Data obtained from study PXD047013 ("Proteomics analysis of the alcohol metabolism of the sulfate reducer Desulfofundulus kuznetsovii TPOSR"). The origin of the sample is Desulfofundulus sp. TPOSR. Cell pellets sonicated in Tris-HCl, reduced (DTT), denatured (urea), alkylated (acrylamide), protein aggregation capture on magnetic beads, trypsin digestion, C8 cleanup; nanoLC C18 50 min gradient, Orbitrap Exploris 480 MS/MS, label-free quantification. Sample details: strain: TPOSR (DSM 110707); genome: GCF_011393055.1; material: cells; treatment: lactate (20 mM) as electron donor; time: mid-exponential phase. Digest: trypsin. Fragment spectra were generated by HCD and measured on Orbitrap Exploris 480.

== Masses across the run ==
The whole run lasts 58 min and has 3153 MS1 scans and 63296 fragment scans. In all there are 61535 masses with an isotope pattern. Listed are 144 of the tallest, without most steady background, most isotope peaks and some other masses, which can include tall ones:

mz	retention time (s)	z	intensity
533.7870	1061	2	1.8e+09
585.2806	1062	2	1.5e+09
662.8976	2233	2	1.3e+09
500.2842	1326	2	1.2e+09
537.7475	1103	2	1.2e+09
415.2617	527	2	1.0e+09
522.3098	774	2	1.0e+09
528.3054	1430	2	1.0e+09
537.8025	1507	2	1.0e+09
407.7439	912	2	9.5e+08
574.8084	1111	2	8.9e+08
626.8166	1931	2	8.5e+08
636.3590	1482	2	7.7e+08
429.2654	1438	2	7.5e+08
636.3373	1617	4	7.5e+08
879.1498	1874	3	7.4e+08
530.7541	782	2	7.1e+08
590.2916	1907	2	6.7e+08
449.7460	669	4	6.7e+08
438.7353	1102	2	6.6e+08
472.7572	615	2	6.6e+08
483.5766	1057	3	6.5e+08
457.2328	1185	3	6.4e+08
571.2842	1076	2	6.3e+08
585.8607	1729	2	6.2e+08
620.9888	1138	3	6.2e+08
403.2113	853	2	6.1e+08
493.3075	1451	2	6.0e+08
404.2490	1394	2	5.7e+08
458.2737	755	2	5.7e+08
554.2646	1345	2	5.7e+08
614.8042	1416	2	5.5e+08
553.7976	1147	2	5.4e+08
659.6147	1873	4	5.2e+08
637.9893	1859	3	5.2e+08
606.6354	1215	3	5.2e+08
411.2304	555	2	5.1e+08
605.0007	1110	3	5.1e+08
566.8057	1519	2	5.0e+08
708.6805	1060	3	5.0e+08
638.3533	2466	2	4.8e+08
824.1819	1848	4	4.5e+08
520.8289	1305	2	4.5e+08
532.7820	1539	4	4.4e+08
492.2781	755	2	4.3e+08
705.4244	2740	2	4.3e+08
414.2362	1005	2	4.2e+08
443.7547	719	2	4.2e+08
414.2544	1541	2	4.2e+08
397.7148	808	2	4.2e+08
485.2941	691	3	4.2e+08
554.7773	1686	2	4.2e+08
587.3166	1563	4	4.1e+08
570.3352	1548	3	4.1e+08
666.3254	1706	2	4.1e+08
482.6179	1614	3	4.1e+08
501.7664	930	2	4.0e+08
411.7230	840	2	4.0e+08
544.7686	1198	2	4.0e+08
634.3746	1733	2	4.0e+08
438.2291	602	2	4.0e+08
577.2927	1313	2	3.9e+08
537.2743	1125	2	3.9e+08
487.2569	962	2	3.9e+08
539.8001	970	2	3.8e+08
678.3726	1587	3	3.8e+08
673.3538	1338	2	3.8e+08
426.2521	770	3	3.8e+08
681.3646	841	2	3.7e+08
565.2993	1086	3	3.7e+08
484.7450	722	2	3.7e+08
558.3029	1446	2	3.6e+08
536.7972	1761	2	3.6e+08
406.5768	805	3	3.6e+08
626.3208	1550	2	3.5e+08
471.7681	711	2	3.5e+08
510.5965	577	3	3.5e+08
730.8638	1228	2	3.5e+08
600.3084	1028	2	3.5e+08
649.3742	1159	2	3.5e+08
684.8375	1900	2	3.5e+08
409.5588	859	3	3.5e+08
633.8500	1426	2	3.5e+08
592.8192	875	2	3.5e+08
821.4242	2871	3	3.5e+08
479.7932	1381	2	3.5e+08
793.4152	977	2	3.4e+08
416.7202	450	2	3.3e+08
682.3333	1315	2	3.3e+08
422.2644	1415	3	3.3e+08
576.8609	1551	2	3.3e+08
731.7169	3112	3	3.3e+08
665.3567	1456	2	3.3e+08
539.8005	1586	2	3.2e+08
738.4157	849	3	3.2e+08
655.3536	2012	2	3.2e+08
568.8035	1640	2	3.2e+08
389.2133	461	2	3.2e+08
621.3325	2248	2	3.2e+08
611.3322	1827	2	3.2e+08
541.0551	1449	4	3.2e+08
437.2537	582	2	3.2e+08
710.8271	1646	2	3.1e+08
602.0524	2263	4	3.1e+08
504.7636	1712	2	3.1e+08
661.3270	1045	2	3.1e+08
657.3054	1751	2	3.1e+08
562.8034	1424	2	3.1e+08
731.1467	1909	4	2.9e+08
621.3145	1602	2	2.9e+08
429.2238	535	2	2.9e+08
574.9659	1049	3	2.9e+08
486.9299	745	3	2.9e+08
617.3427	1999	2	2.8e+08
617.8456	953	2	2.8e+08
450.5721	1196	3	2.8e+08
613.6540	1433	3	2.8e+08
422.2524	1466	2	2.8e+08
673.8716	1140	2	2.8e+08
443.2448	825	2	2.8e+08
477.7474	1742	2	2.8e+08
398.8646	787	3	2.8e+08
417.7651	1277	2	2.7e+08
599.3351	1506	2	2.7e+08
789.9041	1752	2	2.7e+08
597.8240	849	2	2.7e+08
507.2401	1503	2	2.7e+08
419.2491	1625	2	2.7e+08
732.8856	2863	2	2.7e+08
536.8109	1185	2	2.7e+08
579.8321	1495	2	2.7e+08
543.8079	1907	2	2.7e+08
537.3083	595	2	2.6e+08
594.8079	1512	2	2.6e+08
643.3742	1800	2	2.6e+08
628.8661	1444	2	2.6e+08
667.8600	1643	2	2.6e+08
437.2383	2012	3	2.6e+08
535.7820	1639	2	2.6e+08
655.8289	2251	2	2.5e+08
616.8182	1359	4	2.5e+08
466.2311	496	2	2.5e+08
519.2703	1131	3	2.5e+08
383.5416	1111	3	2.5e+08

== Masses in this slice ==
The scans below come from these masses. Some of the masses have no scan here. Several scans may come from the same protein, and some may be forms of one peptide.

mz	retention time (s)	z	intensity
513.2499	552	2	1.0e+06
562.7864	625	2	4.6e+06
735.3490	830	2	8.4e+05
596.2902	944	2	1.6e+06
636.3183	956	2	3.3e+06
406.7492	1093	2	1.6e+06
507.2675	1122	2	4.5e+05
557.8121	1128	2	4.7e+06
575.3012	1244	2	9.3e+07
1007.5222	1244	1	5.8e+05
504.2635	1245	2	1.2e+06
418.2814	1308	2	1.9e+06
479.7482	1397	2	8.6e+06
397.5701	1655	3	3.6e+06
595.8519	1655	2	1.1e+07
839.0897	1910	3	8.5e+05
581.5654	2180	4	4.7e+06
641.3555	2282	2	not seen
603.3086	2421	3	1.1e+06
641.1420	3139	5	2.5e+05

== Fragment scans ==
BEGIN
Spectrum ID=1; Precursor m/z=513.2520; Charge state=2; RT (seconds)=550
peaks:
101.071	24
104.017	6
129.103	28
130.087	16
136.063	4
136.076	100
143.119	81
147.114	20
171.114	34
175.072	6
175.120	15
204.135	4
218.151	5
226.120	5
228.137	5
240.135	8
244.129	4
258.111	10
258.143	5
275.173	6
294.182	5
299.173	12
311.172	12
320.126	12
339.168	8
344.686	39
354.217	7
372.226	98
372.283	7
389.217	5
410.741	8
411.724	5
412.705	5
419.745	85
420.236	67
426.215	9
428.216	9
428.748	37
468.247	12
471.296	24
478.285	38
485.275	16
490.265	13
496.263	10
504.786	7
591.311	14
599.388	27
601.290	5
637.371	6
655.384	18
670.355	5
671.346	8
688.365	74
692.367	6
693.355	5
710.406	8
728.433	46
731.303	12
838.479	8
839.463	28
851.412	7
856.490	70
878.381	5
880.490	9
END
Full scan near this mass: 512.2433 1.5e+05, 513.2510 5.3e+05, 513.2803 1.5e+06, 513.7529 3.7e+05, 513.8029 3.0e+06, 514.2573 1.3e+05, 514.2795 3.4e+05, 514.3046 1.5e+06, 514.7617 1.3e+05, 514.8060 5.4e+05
Ions assigned:
| m/z | ion |
|---|---|
| 147.114 | y1 +K |
| 204.135 | y2 +G |
| 389.217 | y4 +AN |
| 490.265 | y5 +T |
| 591.311 | y6 +T |
| 688.365 | y7 +P |
| 344.686 | y7^2 |
| 426.215 | y8^2 +Y |
| 175.072 | b2 +SS |
| 129.103 | y1-H2O |
| 130.087 | y1-NH3 |
| 670.355 | y7-H2O |
| 671.346 | y7-NH3 |
| 320.126 | b3-H2O |
| 136.076 | imm(Y) |
Peptide call: SSYPTTANGK
Estimated confidence: 0.99
Next best: nothing close
Source protein: Fatty-acyl-CoA synthase (SAMN02745219_01463, A0A1M6FGX7, Desulfofundulus thermosubterraneus)

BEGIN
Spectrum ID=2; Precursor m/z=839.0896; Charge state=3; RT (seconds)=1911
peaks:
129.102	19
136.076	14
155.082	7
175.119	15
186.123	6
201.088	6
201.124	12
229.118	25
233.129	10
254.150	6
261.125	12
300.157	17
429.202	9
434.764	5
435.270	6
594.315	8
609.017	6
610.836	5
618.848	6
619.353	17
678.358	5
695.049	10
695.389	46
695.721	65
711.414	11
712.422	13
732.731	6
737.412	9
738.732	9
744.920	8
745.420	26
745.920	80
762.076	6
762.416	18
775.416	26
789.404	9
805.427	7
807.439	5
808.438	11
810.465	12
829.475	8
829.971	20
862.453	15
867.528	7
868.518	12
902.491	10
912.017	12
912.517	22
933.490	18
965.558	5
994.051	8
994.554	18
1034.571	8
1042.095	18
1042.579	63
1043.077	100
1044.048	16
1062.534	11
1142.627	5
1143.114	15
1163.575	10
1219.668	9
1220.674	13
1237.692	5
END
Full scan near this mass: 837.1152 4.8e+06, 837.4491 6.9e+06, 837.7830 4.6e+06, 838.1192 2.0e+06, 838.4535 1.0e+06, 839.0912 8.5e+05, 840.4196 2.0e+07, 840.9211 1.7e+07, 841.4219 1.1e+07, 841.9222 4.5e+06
Ions assigned:
| m/z | ion |
|---|---|
| 175.119 | y1 +R |
| 678.358 | y6 |
| 775.416 | y7 +P |
| 862.453 | y8 +S |
| 933.490 | y9 +A |
| 1062.534 | y10 +E |
| 1163.575 | y11 +T |
| 789.404 | b7 |
| 902.491 | b8 +I |
| 136.076 | imm(Y) |
Peptide call: MGMKEIVITYGQTEASPGITMTR with an M+1 precursor
Estimated confidence: 0.90
Next best: nothing close
Source protein: Fatty-acyl-CoA synthase (SAMN02745219_01463, A0A1M6FGX7, Desulfofundulus thermosubterraneus)

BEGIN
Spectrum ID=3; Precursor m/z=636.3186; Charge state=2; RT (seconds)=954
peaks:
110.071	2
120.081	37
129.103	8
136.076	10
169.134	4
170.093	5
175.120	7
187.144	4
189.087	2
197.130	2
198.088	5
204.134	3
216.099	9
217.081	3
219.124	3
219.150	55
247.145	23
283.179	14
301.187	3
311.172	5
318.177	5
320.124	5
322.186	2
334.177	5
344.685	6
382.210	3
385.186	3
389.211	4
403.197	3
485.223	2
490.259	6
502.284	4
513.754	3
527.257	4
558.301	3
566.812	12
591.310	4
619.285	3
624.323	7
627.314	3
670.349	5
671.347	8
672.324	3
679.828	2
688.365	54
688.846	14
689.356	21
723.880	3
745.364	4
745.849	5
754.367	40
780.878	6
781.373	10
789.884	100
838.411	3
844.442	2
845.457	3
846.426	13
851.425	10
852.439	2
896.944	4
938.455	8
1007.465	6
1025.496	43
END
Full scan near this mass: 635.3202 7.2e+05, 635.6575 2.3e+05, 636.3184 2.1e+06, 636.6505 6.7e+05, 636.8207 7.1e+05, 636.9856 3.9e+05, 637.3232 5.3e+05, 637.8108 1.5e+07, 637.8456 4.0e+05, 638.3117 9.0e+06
Compared with scan 1, the neutral mass is about 246.13 Da heavier. Shared peaks include that scan's y2, y4, y5, y6, y7 and y7^2.
Ions assigned:
| m/z | ion |
|---|---|
| 204.134 | y2 +GK |
| 318.177 | y3 +N |
| 389.211 | y4 +A |
| 490.259 | y5 +T |
| 591.310 | y6 +T |
| 688.365 | y7 +P |
| 344.685 | y7^2 |
| 851.425 | y8 +Y |
| 938.455 | y9 +S |
| 1025.496 | y10 +S |
| 247.145 | b2 +FV |
| 334.177 | b3 +S |
| 129.103 | y1-H2O |
| 670.349 | y7-H2O |
| 671.347 | y7-NH3 |
| 1007.465 | y10-H2O |
| 403.197 | b4-H2O |
| 219.150 | a2 |
| 627.314 | p-H2O^2 |
| 120.081 | imm(F) |
| 136.076 | imm(Y) |
Peptide call: FVSSYPTTANGK
Estimated confidence: 0.99
Next best: nothing close
Source protein: Fatty-acyl-CoA synthase (SAMN02745219_01463, A0A1M6FGX7, Desulfofundulus thermosubterraneus)

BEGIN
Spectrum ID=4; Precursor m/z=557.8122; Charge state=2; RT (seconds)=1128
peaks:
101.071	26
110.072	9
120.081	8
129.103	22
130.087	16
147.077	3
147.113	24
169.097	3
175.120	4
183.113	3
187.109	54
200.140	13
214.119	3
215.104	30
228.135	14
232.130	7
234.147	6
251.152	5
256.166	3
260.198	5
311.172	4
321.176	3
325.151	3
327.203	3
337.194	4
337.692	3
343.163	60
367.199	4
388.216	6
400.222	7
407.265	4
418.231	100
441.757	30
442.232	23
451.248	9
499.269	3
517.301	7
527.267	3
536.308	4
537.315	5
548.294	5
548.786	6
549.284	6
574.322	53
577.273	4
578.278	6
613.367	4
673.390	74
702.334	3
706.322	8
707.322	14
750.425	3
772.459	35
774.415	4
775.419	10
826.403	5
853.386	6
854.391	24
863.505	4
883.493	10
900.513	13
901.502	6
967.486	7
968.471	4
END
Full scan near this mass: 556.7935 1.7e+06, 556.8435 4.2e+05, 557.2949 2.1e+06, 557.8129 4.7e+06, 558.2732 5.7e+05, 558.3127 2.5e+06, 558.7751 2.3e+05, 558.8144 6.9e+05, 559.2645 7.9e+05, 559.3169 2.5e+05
Ions assigned:
| m/z | ion |
|---|---|
| 147.113 | y1 +K |
| 234.147 | y2 +S |
| 321.176 | y3 +S |
| 418.231 | y4 +P |
| 517.301 | y5 +V |
| 574.322 | y6 +G |
| 673.390 | y7 +V |
| 772.459 | y8 +V |
| 900.513 | y9 +Q |
| 215.104 | b2 +DV |
| 343.163 | b3 +Q |
| 442.232 | b4 +V |
| 129.103 | y1-H2O |
| 130.087 | y1-NH3 |
| 400.222 | y4-H2O |
| 883.493 | y9-NH3 |
| 441.757 | y9-H2O^2 |
| 325.151 | b3-H2O |
| 187.109 | a2 |
| 200.140 | int VQ-CO |
| 228.135 | int VQ |
| 256.166 | int VVG |
| 327.203 | int VQV |
| 101.071 | imm(Q) |
Peptide call: DVQVVGVPSSK
Estimated confidence: 0.99
Next best: nothing close
Source protein: Fatty-acyl-CoA synthase (SAMN02745219_01463, A0A1M6FGX7, Desulfofundulus thermosubterraneus)

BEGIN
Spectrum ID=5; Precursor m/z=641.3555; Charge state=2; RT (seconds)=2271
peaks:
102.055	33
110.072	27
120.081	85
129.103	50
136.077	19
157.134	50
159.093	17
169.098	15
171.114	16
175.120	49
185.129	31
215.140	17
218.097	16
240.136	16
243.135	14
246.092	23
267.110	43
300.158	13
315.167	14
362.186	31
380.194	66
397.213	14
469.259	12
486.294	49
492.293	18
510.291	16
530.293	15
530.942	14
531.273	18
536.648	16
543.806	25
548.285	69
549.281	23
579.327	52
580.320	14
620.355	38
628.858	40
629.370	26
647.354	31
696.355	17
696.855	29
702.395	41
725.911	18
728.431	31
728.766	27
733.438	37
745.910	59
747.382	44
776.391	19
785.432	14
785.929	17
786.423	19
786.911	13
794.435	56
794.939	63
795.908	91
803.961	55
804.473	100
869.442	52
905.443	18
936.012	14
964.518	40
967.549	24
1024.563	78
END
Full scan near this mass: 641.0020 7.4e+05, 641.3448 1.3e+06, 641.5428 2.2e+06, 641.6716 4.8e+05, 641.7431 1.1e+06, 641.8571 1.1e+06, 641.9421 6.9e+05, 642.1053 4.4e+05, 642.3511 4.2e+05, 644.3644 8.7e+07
Ions assigned:
| m/z | ion |
|---|---|
| 175.120 | y1 +R |
| 492.293 | y4 +VAF |
| 620.355 | y5 +Q |
| 733.438 | y6 +L |
| 804.473 | y7 +A |
| 967.549 | y8 +Y |
| 1024.563 | y9 +G |
| 315.167 | b4 |
| 240.136 | b3-H2O |
| 120.081 | imm(F) |
| 136.077 | imm(Y) |
Peptide call: SGIGYALQVAFR
Estimated confidence: 0.99
Next best: nothing close
Source protein: K(+)-insensitive pyrophosphate-energized proton pump (hppA, A0A1M6C5N9, Desulfofundulus thermosubterraneus)
Probable second peptide in the scan: HEIPAVEELEKGPWPSFVADAKQEALRR (5+, m/z 641.34): b2 267.110, b3 380.194, b5 548.285, b6 647.354, b7 776.391, b8 905.443

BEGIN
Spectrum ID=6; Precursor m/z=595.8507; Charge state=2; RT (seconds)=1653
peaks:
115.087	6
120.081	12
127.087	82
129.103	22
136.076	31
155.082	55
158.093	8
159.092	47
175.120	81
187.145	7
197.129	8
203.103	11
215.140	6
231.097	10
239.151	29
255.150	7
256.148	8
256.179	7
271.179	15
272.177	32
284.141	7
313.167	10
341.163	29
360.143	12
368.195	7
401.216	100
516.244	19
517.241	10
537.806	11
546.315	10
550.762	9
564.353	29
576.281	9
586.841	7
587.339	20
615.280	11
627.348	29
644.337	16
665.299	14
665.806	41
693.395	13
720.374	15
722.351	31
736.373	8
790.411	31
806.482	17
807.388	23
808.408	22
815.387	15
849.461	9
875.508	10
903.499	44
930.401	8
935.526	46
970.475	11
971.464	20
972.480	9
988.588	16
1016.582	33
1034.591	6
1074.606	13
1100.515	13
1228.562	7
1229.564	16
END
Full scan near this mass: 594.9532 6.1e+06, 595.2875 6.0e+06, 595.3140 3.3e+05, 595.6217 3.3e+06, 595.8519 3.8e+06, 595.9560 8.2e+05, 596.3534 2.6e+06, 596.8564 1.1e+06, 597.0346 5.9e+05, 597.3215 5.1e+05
Ions assigned:
| m/z | ion |
|---|---|
| 175.120 | y1 +R |
| 564.353 | y4 +YLL |
| 693.395 | y5 +E |
| 806.482 | y6 +L |
| 935.526 | y7 +E |
| 546.315 | y8^2 +R |
| 256.179 | b2 +VR |
| 627.348 | b5 +ELE |
| 790.411 | b6 +Y |
| 903.499 | b7 +L |
| 1016.582 | b8 +L |
| 158.093 | y1-NH3 |
| 271.179 | y2-NH3 |
| 1074.606 | y8-NH3 |
| 537.806 | y8-NH3^2 |
| 239.151 | b2-NH3 |
| 368.195 | b3-NH3 |
| 875.508 | a7 |
| 988.588 | a8 |
| 586.841 | p-H2O^2 |
| 587.339 | p-NH3^2 |
| 136.076 | imm(Y) |
Peptide call: VRELEYLLR
Estimated confidence: 0.99
Next best: nothing close
Source protein: Fatty-acyl-CoA synthase (SAMN02745219_01463, A0A1M6FGX7, Desulfofundulus thermosubterraneus)

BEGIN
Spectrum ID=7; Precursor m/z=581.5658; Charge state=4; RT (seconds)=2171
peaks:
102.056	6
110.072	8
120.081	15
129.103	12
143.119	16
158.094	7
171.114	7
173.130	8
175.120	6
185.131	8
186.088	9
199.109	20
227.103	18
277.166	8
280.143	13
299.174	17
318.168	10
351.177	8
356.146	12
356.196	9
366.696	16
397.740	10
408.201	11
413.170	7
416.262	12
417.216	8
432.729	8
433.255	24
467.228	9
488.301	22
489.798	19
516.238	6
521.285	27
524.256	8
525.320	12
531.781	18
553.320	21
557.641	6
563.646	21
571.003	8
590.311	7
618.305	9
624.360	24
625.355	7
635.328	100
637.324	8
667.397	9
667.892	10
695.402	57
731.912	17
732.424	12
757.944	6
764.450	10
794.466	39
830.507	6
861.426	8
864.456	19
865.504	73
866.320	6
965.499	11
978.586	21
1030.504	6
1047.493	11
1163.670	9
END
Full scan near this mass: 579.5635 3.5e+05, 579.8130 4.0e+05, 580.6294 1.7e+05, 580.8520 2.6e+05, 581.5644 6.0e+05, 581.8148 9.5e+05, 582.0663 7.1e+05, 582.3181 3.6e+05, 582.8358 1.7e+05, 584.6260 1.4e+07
Ions assigned: none made
Peptide call: no reliable match

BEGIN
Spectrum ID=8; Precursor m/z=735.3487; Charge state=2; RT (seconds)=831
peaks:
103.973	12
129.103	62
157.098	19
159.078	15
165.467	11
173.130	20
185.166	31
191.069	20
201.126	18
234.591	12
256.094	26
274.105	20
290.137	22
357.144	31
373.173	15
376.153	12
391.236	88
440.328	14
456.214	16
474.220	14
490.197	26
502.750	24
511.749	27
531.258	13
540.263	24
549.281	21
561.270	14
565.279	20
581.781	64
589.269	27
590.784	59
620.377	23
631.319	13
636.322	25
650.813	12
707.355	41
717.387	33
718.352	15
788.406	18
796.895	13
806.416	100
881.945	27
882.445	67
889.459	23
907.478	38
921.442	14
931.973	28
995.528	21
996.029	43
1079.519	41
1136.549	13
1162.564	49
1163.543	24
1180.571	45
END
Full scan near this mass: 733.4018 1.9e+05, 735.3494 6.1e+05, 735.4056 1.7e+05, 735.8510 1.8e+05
Ions assigned:
| m/z | ion |
|---|---|
| 191.069 | y2 +GD |
| 290.137 | y3 +V |
| 159.078 | b2 +GT |
| 565.279 | b6 |
| 636.322 | b7 +A |
| 707.355 | b8 +A |
| 806.416 | b9 +V |
| 907.478 | b10 +T |
| 1079.519 | b12 +GD |
| 540.263 | b12^2 |
| 1180.571 | b13 +T |
| 590.784 | b13^2 |
| 373.173 | y4-H2O |
| 788.406 | b9-H2O |
| 889.459 | b10-H2O |
| 531.258 | b12-H2O^2 |
| 1162.564 | b13-H2O |
| 581.781 | b13-H2O^2 |
| 631.319 | b14-H2O^2 |
| 129.103 | int VG-CO |
| 157.098 | int VG |
| 173.130 | int VT-CO |
| 201.126 | int VT |
| 256.094 | int TGD-H2O |
| 274.105 | int TGD |
| 549.281 | int PTHAAA |
Peptide call: GTPTHAAAVTGDTVGD
Estimated confidence: 0.99
Next best: nothing close
Source protein: K(+)-insensitive pyrophosphate-energized proton pump (hppA, A0A1M6C5N9, Desulfofundulus thermosubterraneus)

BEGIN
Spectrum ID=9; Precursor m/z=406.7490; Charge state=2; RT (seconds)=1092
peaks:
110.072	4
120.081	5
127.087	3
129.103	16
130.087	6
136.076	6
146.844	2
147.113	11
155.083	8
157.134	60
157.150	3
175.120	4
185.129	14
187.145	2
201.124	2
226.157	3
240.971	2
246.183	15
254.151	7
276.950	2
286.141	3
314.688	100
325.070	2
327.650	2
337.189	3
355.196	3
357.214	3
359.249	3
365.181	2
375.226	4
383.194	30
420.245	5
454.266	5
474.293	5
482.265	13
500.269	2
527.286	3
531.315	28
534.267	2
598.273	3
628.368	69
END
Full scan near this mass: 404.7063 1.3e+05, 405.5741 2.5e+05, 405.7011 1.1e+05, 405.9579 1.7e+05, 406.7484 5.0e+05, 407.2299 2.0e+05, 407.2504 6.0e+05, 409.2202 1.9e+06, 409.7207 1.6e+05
Ions assigned:
| m/z | ion |
|---|---|
| 147.113 | y1 +K |
| 246.183 | y2 +V |
| 375.226 | y3 +E |
| 474.293 | y4 +V |
| 531.315 | y5 +G |
| 628.368 | y6 +P |
| 314.688 | y6^2 |
| 185.129 | b2 +AL |
| 129.103 | y1-H2O |
| 130.087 | y1-NH3 |
| 357.214 | y3-H2O |
| 157.134 | a2 |
| 127.087 | int PG-CO |
| 155.083 | int PG |
| 254.151 | int PGV |
| 286.141 | int GVE |
| 383.194 | int PGVE |
| 482.265 | int PGVEV |
Peptide call: ALPGVEVK
Estimated confidence: 0.98
Next best: nothing close
Source protein: Fatty-acyl-CoA synthase (SAMN02745219_01463, A0A1M6FGX7, Desulfofundulus thermosubterraneus)

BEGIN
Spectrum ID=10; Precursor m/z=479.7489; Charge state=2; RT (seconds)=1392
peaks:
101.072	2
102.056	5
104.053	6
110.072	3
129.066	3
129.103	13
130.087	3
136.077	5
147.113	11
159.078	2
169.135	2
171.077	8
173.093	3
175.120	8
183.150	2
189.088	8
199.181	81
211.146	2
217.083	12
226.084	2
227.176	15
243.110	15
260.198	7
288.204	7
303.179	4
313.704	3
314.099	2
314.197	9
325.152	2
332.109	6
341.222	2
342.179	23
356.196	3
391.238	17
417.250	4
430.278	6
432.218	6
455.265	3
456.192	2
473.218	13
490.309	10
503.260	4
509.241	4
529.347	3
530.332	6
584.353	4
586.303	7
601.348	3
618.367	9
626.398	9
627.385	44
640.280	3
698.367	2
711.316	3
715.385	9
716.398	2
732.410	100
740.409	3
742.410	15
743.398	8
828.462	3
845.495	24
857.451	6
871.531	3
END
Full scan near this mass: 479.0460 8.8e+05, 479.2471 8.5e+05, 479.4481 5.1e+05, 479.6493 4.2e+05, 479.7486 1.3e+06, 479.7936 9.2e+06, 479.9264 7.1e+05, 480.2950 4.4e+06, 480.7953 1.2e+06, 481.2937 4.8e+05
Ions assigned:
| m/z | ion |
|---|---|
| 175.120 | y1 +R |
| 288.204 | y2 +I |
| 417.250 | y3 +E |
| 530.332 | y4 +L |
| 627.385 | y5 +P |
| 314.197 | y5^2 |
| 742.410 | y6 +D |
| 217.083 | b2 +TD |
| 332.109 | b3 +D |
| 314.099 | b3-H2O |
| 189.088 | a2 |
| 102.056 | imm(E) |
Peptide call: TDDPLEIR
Estimated confidence: 0.99
Next best: nothing close
Source protein: Fatty-acyl-CoA synthase (SAMN02745219_01463, A0A1M6FGX7, Desulfofundulus thermosubterraneus)
Probable second peptide in the scan: LINQVMLK (2+, m/z 479.79): y1 147.113, b2 227.176, y2 260.198, b3 341.222, y3 391.238, y4 490.309, y5 618.367, y6 732.410, y7 845.495

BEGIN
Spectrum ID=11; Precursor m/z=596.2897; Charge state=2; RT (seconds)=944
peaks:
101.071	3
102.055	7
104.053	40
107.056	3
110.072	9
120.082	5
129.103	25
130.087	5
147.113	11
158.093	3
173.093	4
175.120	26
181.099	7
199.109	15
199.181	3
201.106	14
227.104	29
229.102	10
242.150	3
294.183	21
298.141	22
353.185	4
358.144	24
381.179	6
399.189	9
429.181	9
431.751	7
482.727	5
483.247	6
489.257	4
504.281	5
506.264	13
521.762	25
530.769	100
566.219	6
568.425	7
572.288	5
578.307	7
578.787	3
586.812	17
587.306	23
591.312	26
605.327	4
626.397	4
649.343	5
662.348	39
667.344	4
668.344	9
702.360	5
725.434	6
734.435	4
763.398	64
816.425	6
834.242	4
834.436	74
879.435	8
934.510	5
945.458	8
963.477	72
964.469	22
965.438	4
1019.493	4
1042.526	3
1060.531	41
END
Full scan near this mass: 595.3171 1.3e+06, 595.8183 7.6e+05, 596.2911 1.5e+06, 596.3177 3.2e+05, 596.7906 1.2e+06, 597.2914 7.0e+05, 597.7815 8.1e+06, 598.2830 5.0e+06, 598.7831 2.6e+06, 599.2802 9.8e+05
Ions assigned:
| m/z | ion |
|---|---|
| 175.120 | y1 +R |
| 504.281 | y4 +TID |
| 591.312 | y5 +S |
| 662.348 | y6 +A |
| 763.398 | y7 +T |
| 834.436 | y8 +A |
| 963.477 | y9 +E |
| 1060.531 | y10 +P |
| 530.769 | y10^2 |
| 229.102 | b2 +MP |
| 358.144 | b3 +E |
| 429.181 | b4 +A |
| 158.093 | y1-NH3 |
| 816.425 | y8-H2O |
| 1042.526 | y10-H2O |
| 521.762 | y10-H2O^2 |
| 201.106 | a2 |
| 173.093 | int AT |
| 199.109 | int PE-CO |
| 227.104 | int PE |
| 298.141 | int PEA |
| 399.189 | int PEAT |
| 102.055 | imm(E) |
| 104.053 | imm(M) |
Peptide call: MPEATASTIDR
Estimated confidence: 0.99
Next best: nothing close
Source protein: Fatty-acyl-CoA synthase (SAMN02745219_01463, A0A1M6FGX7, Desulfofundulus thermosubterraneus)

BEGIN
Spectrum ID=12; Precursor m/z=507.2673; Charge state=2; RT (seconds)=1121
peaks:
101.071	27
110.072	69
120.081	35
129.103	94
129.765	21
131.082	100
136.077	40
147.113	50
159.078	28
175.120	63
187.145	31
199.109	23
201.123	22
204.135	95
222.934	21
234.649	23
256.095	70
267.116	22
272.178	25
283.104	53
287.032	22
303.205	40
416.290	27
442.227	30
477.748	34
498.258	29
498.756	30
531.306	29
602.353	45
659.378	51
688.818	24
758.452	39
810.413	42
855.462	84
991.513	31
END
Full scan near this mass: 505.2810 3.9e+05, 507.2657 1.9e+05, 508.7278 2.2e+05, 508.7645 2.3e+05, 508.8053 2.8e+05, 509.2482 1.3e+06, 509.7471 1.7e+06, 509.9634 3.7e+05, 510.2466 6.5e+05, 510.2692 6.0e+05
Ions assigned:
| m/z | ion |
|---|---|
| 147.113 | y1 +K |
| 204.135 | y2 +G |
| 303.205 | y3 +V |
| 416.290 | y4 +L |
| 602.353 | y6 +AD |
| 659.378 | y7 +G |
| 758.452 | y8 +V |
| 855.462 | y9 +D[-18.0106] |
| 159.078 | b2 +SA |
| 256.095 | b3 +D[-18.0106] |
| 810.413 | b9 |
| 129.103 | y1-H2O |
| 131.082 | a2 |
| 498.756 | p-NH3^2 |
Peptide call: SAD[-18.0106]VGADLVGK
Estimated confidence: 0.90
Next best: nothing close
Source protein: K(+)-insensitive pyrophosphate-energized proton pump (hppA, A0A1M6C5N9, Desulfofundulus thermosubterraneus)

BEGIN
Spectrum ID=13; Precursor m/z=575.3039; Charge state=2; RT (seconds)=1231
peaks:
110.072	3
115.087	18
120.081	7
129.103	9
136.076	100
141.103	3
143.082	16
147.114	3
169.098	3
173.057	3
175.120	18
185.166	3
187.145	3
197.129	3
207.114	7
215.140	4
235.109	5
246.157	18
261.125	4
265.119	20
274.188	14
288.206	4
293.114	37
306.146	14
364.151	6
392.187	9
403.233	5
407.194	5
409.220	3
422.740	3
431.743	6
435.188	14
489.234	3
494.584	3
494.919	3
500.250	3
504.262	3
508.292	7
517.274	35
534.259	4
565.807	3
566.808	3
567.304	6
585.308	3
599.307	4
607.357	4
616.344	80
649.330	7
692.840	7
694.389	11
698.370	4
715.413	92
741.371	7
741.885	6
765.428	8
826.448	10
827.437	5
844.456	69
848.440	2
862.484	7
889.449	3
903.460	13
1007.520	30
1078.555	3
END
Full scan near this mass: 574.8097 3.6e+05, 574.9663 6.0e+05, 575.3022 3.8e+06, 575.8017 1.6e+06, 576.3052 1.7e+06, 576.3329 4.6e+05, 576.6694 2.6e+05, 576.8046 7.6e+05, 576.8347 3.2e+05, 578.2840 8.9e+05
Ions assigned:
| m/z | ion |
|---|---|
| 175.120 | y1 +R |
| 274.188 | y2 +V |
| 403.233 | y3 +E |
| 517.274 | y4 +N |
| 616.344 | y5 +V |
| 715.413 | y6 +V |
| 844.456 | y7 +E |
| 1007.520 | y8 +Y |
| 504.262 | y8^2 |
| 1078.555 | y9 +A |
| 143.082 | b2 +AA |
| 306.146 | b3 +Y |
| 435.188 | b4 +E |
| 534.259 | b5 +V |
| 500.250 | y4-NH3 |
| 826.448 | y7-H2O |
| 827.437 | y7-NH3 |
| 115.087 | a2 |
| 407.194 | a4 |
| 207.114 | int AY-CO |
| 235.109 | int AY |
| 265.119 | int YE-CO |
| 293.114 | int YE |
| 364.151 | int AYE |
| 136.076 | imm(Y) |
Peptide call: AAYEVVNEVR
Estimated confidence: 0.99
Next best: nothing close
Source protein: K(+)-insensitive pyrophosphate-energized proton pump (hppA, A0A1M6C5N9, Desulfofundulus thermosubterraneus)

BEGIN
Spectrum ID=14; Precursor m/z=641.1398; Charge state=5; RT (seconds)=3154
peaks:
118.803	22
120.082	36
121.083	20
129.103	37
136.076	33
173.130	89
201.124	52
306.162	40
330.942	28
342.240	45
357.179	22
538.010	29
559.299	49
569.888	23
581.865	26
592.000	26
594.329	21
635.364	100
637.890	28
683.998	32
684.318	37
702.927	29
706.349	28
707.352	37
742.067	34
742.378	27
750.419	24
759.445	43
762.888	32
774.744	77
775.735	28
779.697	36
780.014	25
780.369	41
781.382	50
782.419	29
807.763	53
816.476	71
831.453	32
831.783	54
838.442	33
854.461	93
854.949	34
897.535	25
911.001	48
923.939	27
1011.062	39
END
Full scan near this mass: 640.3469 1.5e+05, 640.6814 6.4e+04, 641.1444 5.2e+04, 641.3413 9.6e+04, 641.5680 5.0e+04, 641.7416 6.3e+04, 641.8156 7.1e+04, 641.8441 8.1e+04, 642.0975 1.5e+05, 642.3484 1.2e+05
Ions assigned: none made
Peptide call: no reliable match

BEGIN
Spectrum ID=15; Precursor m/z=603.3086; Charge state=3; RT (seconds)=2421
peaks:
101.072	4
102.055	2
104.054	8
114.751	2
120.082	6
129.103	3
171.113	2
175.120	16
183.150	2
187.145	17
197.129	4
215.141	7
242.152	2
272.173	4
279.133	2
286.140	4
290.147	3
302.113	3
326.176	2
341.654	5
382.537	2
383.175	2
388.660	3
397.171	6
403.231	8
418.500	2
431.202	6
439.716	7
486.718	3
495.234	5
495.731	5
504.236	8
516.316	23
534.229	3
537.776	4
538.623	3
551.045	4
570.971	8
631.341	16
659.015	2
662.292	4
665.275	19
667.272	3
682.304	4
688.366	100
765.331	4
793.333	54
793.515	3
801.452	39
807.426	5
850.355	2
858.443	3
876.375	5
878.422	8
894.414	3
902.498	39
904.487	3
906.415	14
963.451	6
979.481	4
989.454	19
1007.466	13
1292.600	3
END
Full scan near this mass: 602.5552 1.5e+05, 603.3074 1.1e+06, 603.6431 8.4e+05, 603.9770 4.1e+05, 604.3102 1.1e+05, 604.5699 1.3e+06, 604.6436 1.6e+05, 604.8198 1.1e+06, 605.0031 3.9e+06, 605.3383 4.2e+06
Ions assigned:
| m/z | ion |
|---|---|
| 175.120 | y1 +R |
| 290.147 | y2 +D |
| 403.231 | y3 +L |
| 516.316 | y4 +L |
| 631.341 | y5 +D |
| 688.366 | y6 +G |
| 801.452 | y7 +I |
| 902.498 | y8 +T |
| 665.275 | b5 |
| 793.333 | b6 +Q |
| 397.171 | b6^2 |
| 906.415 | b7 +I |
| 1007.466 | b8 +T |
| 504.236 | b8^2 |
| 1292.600 | b11 +IGD |
| 388.660 | b6-NH3^2 |
| 989.454 | b8-H2O |
| 495.234 | b8-H2O^2 |
| 878.422 | a7 |
| 171.113 | int IG |
| 187.145 | int IT-CO |
| 197.129 | int IT-H2O |
| 215.141 | int IT |
| 242.152 | int QI |
| 286.140 | int IGD |
| 534.229 | int DRFD |
| 101.072 | imm(Q) |
| 104.054 | imm(M) |
| 120.082 | imm(F) |
| 495.731 | b8-H2O^2 isotope |
Peptide call: MDRFDQITIGDLLDR
Estimated confidence: 0.99
Next best: nothing close
Source protein: Fatty-acyl-CoA synthase (SAMN02745219_01463, A0A1M6FGX7, Desulfofundulus thermosubterraneus)

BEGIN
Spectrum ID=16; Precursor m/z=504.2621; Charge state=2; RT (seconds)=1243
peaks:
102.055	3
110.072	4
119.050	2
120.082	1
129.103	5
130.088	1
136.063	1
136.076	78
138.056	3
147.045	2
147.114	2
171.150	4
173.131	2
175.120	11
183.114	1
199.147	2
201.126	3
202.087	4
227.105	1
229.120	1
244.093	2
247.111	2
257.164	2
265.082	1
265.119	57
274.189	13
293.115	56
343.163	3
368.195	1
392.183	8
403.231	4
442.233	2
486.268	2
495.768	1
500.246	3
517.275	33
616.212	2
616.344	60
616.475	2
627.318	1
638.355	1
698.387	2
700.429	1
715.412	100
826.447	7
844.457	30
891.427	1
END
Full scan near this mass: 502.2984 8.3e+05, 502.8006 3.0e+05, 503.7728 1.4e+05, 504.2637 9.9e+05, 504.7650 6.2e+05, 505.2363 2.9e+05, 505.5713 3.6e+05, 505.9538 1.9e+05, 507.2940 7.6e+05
Against scan 13, this peptide measures about 142.08 Da lighter. The two peak together, so the shorter may have broken off the longer in the ion source. Recurring here: that scan's y1, y2, y3, y4, y5, y6 and y7. Shifted by that mass: that scan's b5 to 392.183 (b3 here).
Ions assigned:
| m/z | ion |
|---|---|
| 175.120 | y1 +R |
| 274.189 | y2 +V |
| 403.231 | y3 +E |
| 517.275 | y4 +N |
| 616.344 | y5 +V |
| 715.412 | y6 +V |
| 844.457 | y7 +E |
| 293.115 | b2 +YE |
| 392.183 | b3 +V |
| 257.164 | y2-NH3 |
| 500.246 | y4-NH3 |
| 698.387 | y6-NH3 |
| 826.447 | y7-H2O |
| 265.119 | a2 |
| 171.150 | int VV-CO |
| 199.147 | int VV |
| 201.126 | int EV-CO |
| 229.120 | int EV |
| 244.093 | int NE |
| 343.163 | int VNE |
| 442.233 | int EVVN |
| 102.055 | imm(E) |
| 136.076 | imm(Y) |
Peptide call: YEVVNEVR
Estimated confidence: 0.99
Next best: nothing close
Source protein: K(+)-insensitive pyrophosphate-energized proton pump (hppA, A0A1M6C5N9, Desulfofundulus thermosubterraneus)

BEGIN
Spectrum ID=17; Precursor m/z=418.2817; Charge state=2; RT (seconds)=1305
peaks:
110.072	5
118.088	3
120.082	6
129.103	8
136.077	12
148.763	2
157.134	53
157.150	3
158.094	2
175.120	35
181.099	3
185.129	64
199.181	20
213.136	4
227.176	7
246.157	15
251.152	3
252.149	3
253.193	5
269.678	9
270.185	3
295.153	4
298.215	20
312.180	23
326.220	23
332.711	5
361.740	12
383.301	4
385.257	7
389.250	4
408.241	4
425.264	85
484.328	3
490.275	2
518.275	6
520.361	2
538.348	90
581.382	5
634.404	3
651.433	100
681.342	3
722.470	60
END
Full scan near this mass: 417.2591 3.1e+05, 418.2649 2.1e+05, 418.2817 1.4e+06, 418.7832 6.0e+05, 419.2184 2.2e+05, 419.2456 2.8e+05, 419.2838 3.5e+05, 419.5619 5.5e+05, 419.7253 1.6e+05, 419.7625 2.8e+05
Ions assigned:
| m/z | ion |
|---|---|
| 175.120 | y1 +R |
| 312.180 | y2 +H |
| 425.264 | y3 +L |
| 538.348 | y4 +I |
| 269.678 | y4^2 |
| 651.433 | y5 +L |
| 326.220 | y5^2 |
| 722.470 | y6 +A |
| 361.740 | y6^2 |
| 185.129 | b2 +LA |
| 298.215 | b3 +L |
| 158.094 | y1-NH3 |
| 295.153 | y2-NH3 |
| 408.241 | y3-NH3 |
| 634.404 | y5-NH3 |
| 157.134 | a2 |
| 199.181 | int LI-CO |
| 227.176 | int LI |
| 251.152 | int LH |
| 110.072 | imm(H) |
Peptide call: LALILHR
Estimated confidence: 0.99
Next best: nothing close
Source protein: RNA-binding protein YlmH, contains S4-like domain (SAMN02745219_00669, A0A1M6CGK4, Desulfofundulus thermosubterraneus)

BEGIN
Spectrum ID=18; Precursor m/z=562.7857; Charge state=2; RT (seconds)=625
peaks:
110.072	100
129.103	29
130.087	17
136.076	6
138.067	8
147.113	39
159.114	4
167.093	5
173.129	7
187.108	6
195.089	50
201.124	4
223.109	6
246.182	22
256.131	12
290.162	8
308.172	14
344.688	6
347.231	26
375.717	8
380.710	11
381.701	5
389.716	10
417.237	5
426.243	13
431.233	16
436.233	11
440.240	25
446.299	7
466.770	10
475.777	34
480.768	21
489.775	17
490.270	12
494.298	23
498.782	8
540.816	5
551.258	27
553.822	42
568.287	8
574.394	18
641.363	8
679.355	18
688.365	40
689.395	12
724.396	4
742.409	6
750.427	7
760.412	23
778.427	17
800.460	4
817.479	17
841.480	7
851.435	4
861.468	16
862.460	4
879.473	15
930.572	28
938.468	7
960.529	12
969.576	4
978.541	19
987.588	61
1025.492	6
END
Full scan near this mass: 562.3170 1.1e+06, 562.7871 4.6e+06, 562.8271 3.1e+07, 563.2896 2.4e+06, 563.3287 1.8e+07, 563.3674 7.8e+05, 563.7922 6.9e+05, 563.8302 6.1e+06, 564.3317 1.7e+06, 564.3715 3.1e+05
Relative to scan 1, the neutral mass is about 99.07 Da heavier. Shared peaks include that scan's y1, y5, y7 and y7^2.
Ions assigned:
| m/z | ion |
|---|---|
| 147.113 | y1 +K |
| 490.270 | y5 |
| 688.365 | y7 +PT |
| 344.688 | y7^2 |
| 851.435 | y8 +Y |
| 938.468 | y9 +S |
| 1025.492 | y10 +S |
| 187.108 | b2 +VS |
| 129.103 | y1-H2O |
| 130.087 | y1-NH3 |
| 256.131 | b3-H2O |
| 159.114 | a2 |
| 136.076 | imm(Y) |
Peptide call: VSSYPTTANGK
Estimated confidence: 0.99
Next best: nothing close
Source protein: Fatty-acyl-CoA synthase (SAMN02745219_01463, A0A1M6FGX7, Desulfofundulus thermosubterraneus)

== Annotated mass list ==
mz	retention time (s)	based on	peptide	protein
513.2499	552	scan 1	SSYPTTANGK	Fatty-acyl-CoA synthase (A0A1M6FGX7)
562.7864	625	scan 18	VSSYPTTANGK	Fatty-acyl-CoA synthase (A0A1M6FGX7)
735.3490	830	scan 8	GTPTHAAAVTGDTVGD	hppA
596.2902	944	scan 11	MPEATASTIDR	Fatty-acyl-CoA synthase (A0A1M6FGX7)
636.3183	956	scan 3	FVSSYPTTANGK	Fatty-acyl-CoA synthase (A0A1M6FGX7)
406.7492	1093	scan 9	ALPGVEVK	Fatty-acyl-CoA synthase (A0A1M6FGX7)
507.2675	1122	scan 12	SAD[-18.0106]VGADLVGK	hppA
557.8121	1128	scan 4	DVQVVGVPSSK	Fatty-acyl-CoA synthase (A0A1M6FGX7)
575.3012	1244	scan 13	AAYEVVNEVR	hppA
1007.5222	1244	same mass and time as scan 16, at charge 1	YEVVNEVR	hppA
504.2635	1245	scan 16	YEVVNEVR	hppA
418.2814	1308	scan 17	LALILHR	RNA-binding protein YlmH, contains S4-like domain (A0A1M6CGK4)
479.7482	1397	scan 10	TDDPLEIR	Fatty-acyl-CoA synthase (A0A1M6FGX7)
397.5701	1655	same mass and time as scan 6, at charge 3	VRELEYLLR	Fatty-acyl-CoA synthase (A0A1M6FGX7)
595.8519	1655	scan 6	VRELEYLLR	Fatty-acyl-CoA synthase (A0A1M6FGX7)
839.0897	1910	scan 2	MGMKEIVITYGQTEASPGITMTR with an M+1 precursor	Fatty-acyl-CoA synthase (A0A1M6FGX7)
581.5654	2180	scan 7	not assigned	-
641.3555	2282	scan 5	SGIGYALQVAFR	hppA
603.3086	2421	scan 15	MDRFDQITIGDLLDR	Fatty-acyl-CoA synthase (A0A1M6FGX7)
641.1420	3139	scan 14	not assigned	-

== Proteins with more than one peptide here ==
- Scans 1, 2, 3, 4, 6, 9, 10, 11, 15 and 18: 10 peptides of Fatty-acyl-CoA synthase (SAMN02745219_01463, A0A1M6FGX7, Desulfofundulus thermosubterraneus). These scans cover residues 1-15, 95-103, 329-359, 366-373, 405-415, 467-477 and 518-529 of its 554 residues.
- Scans 5, 8, 12, 13 and 16: 5 peptides of K(+)-insensitive pyrophosphate-energized proton pump (hppA, A0A1M6C5N9, Desulfofundulus thermosubterraneus). These scans cover residues 114-125, 179-189, 517-526 and 623-638 of its 671 residues.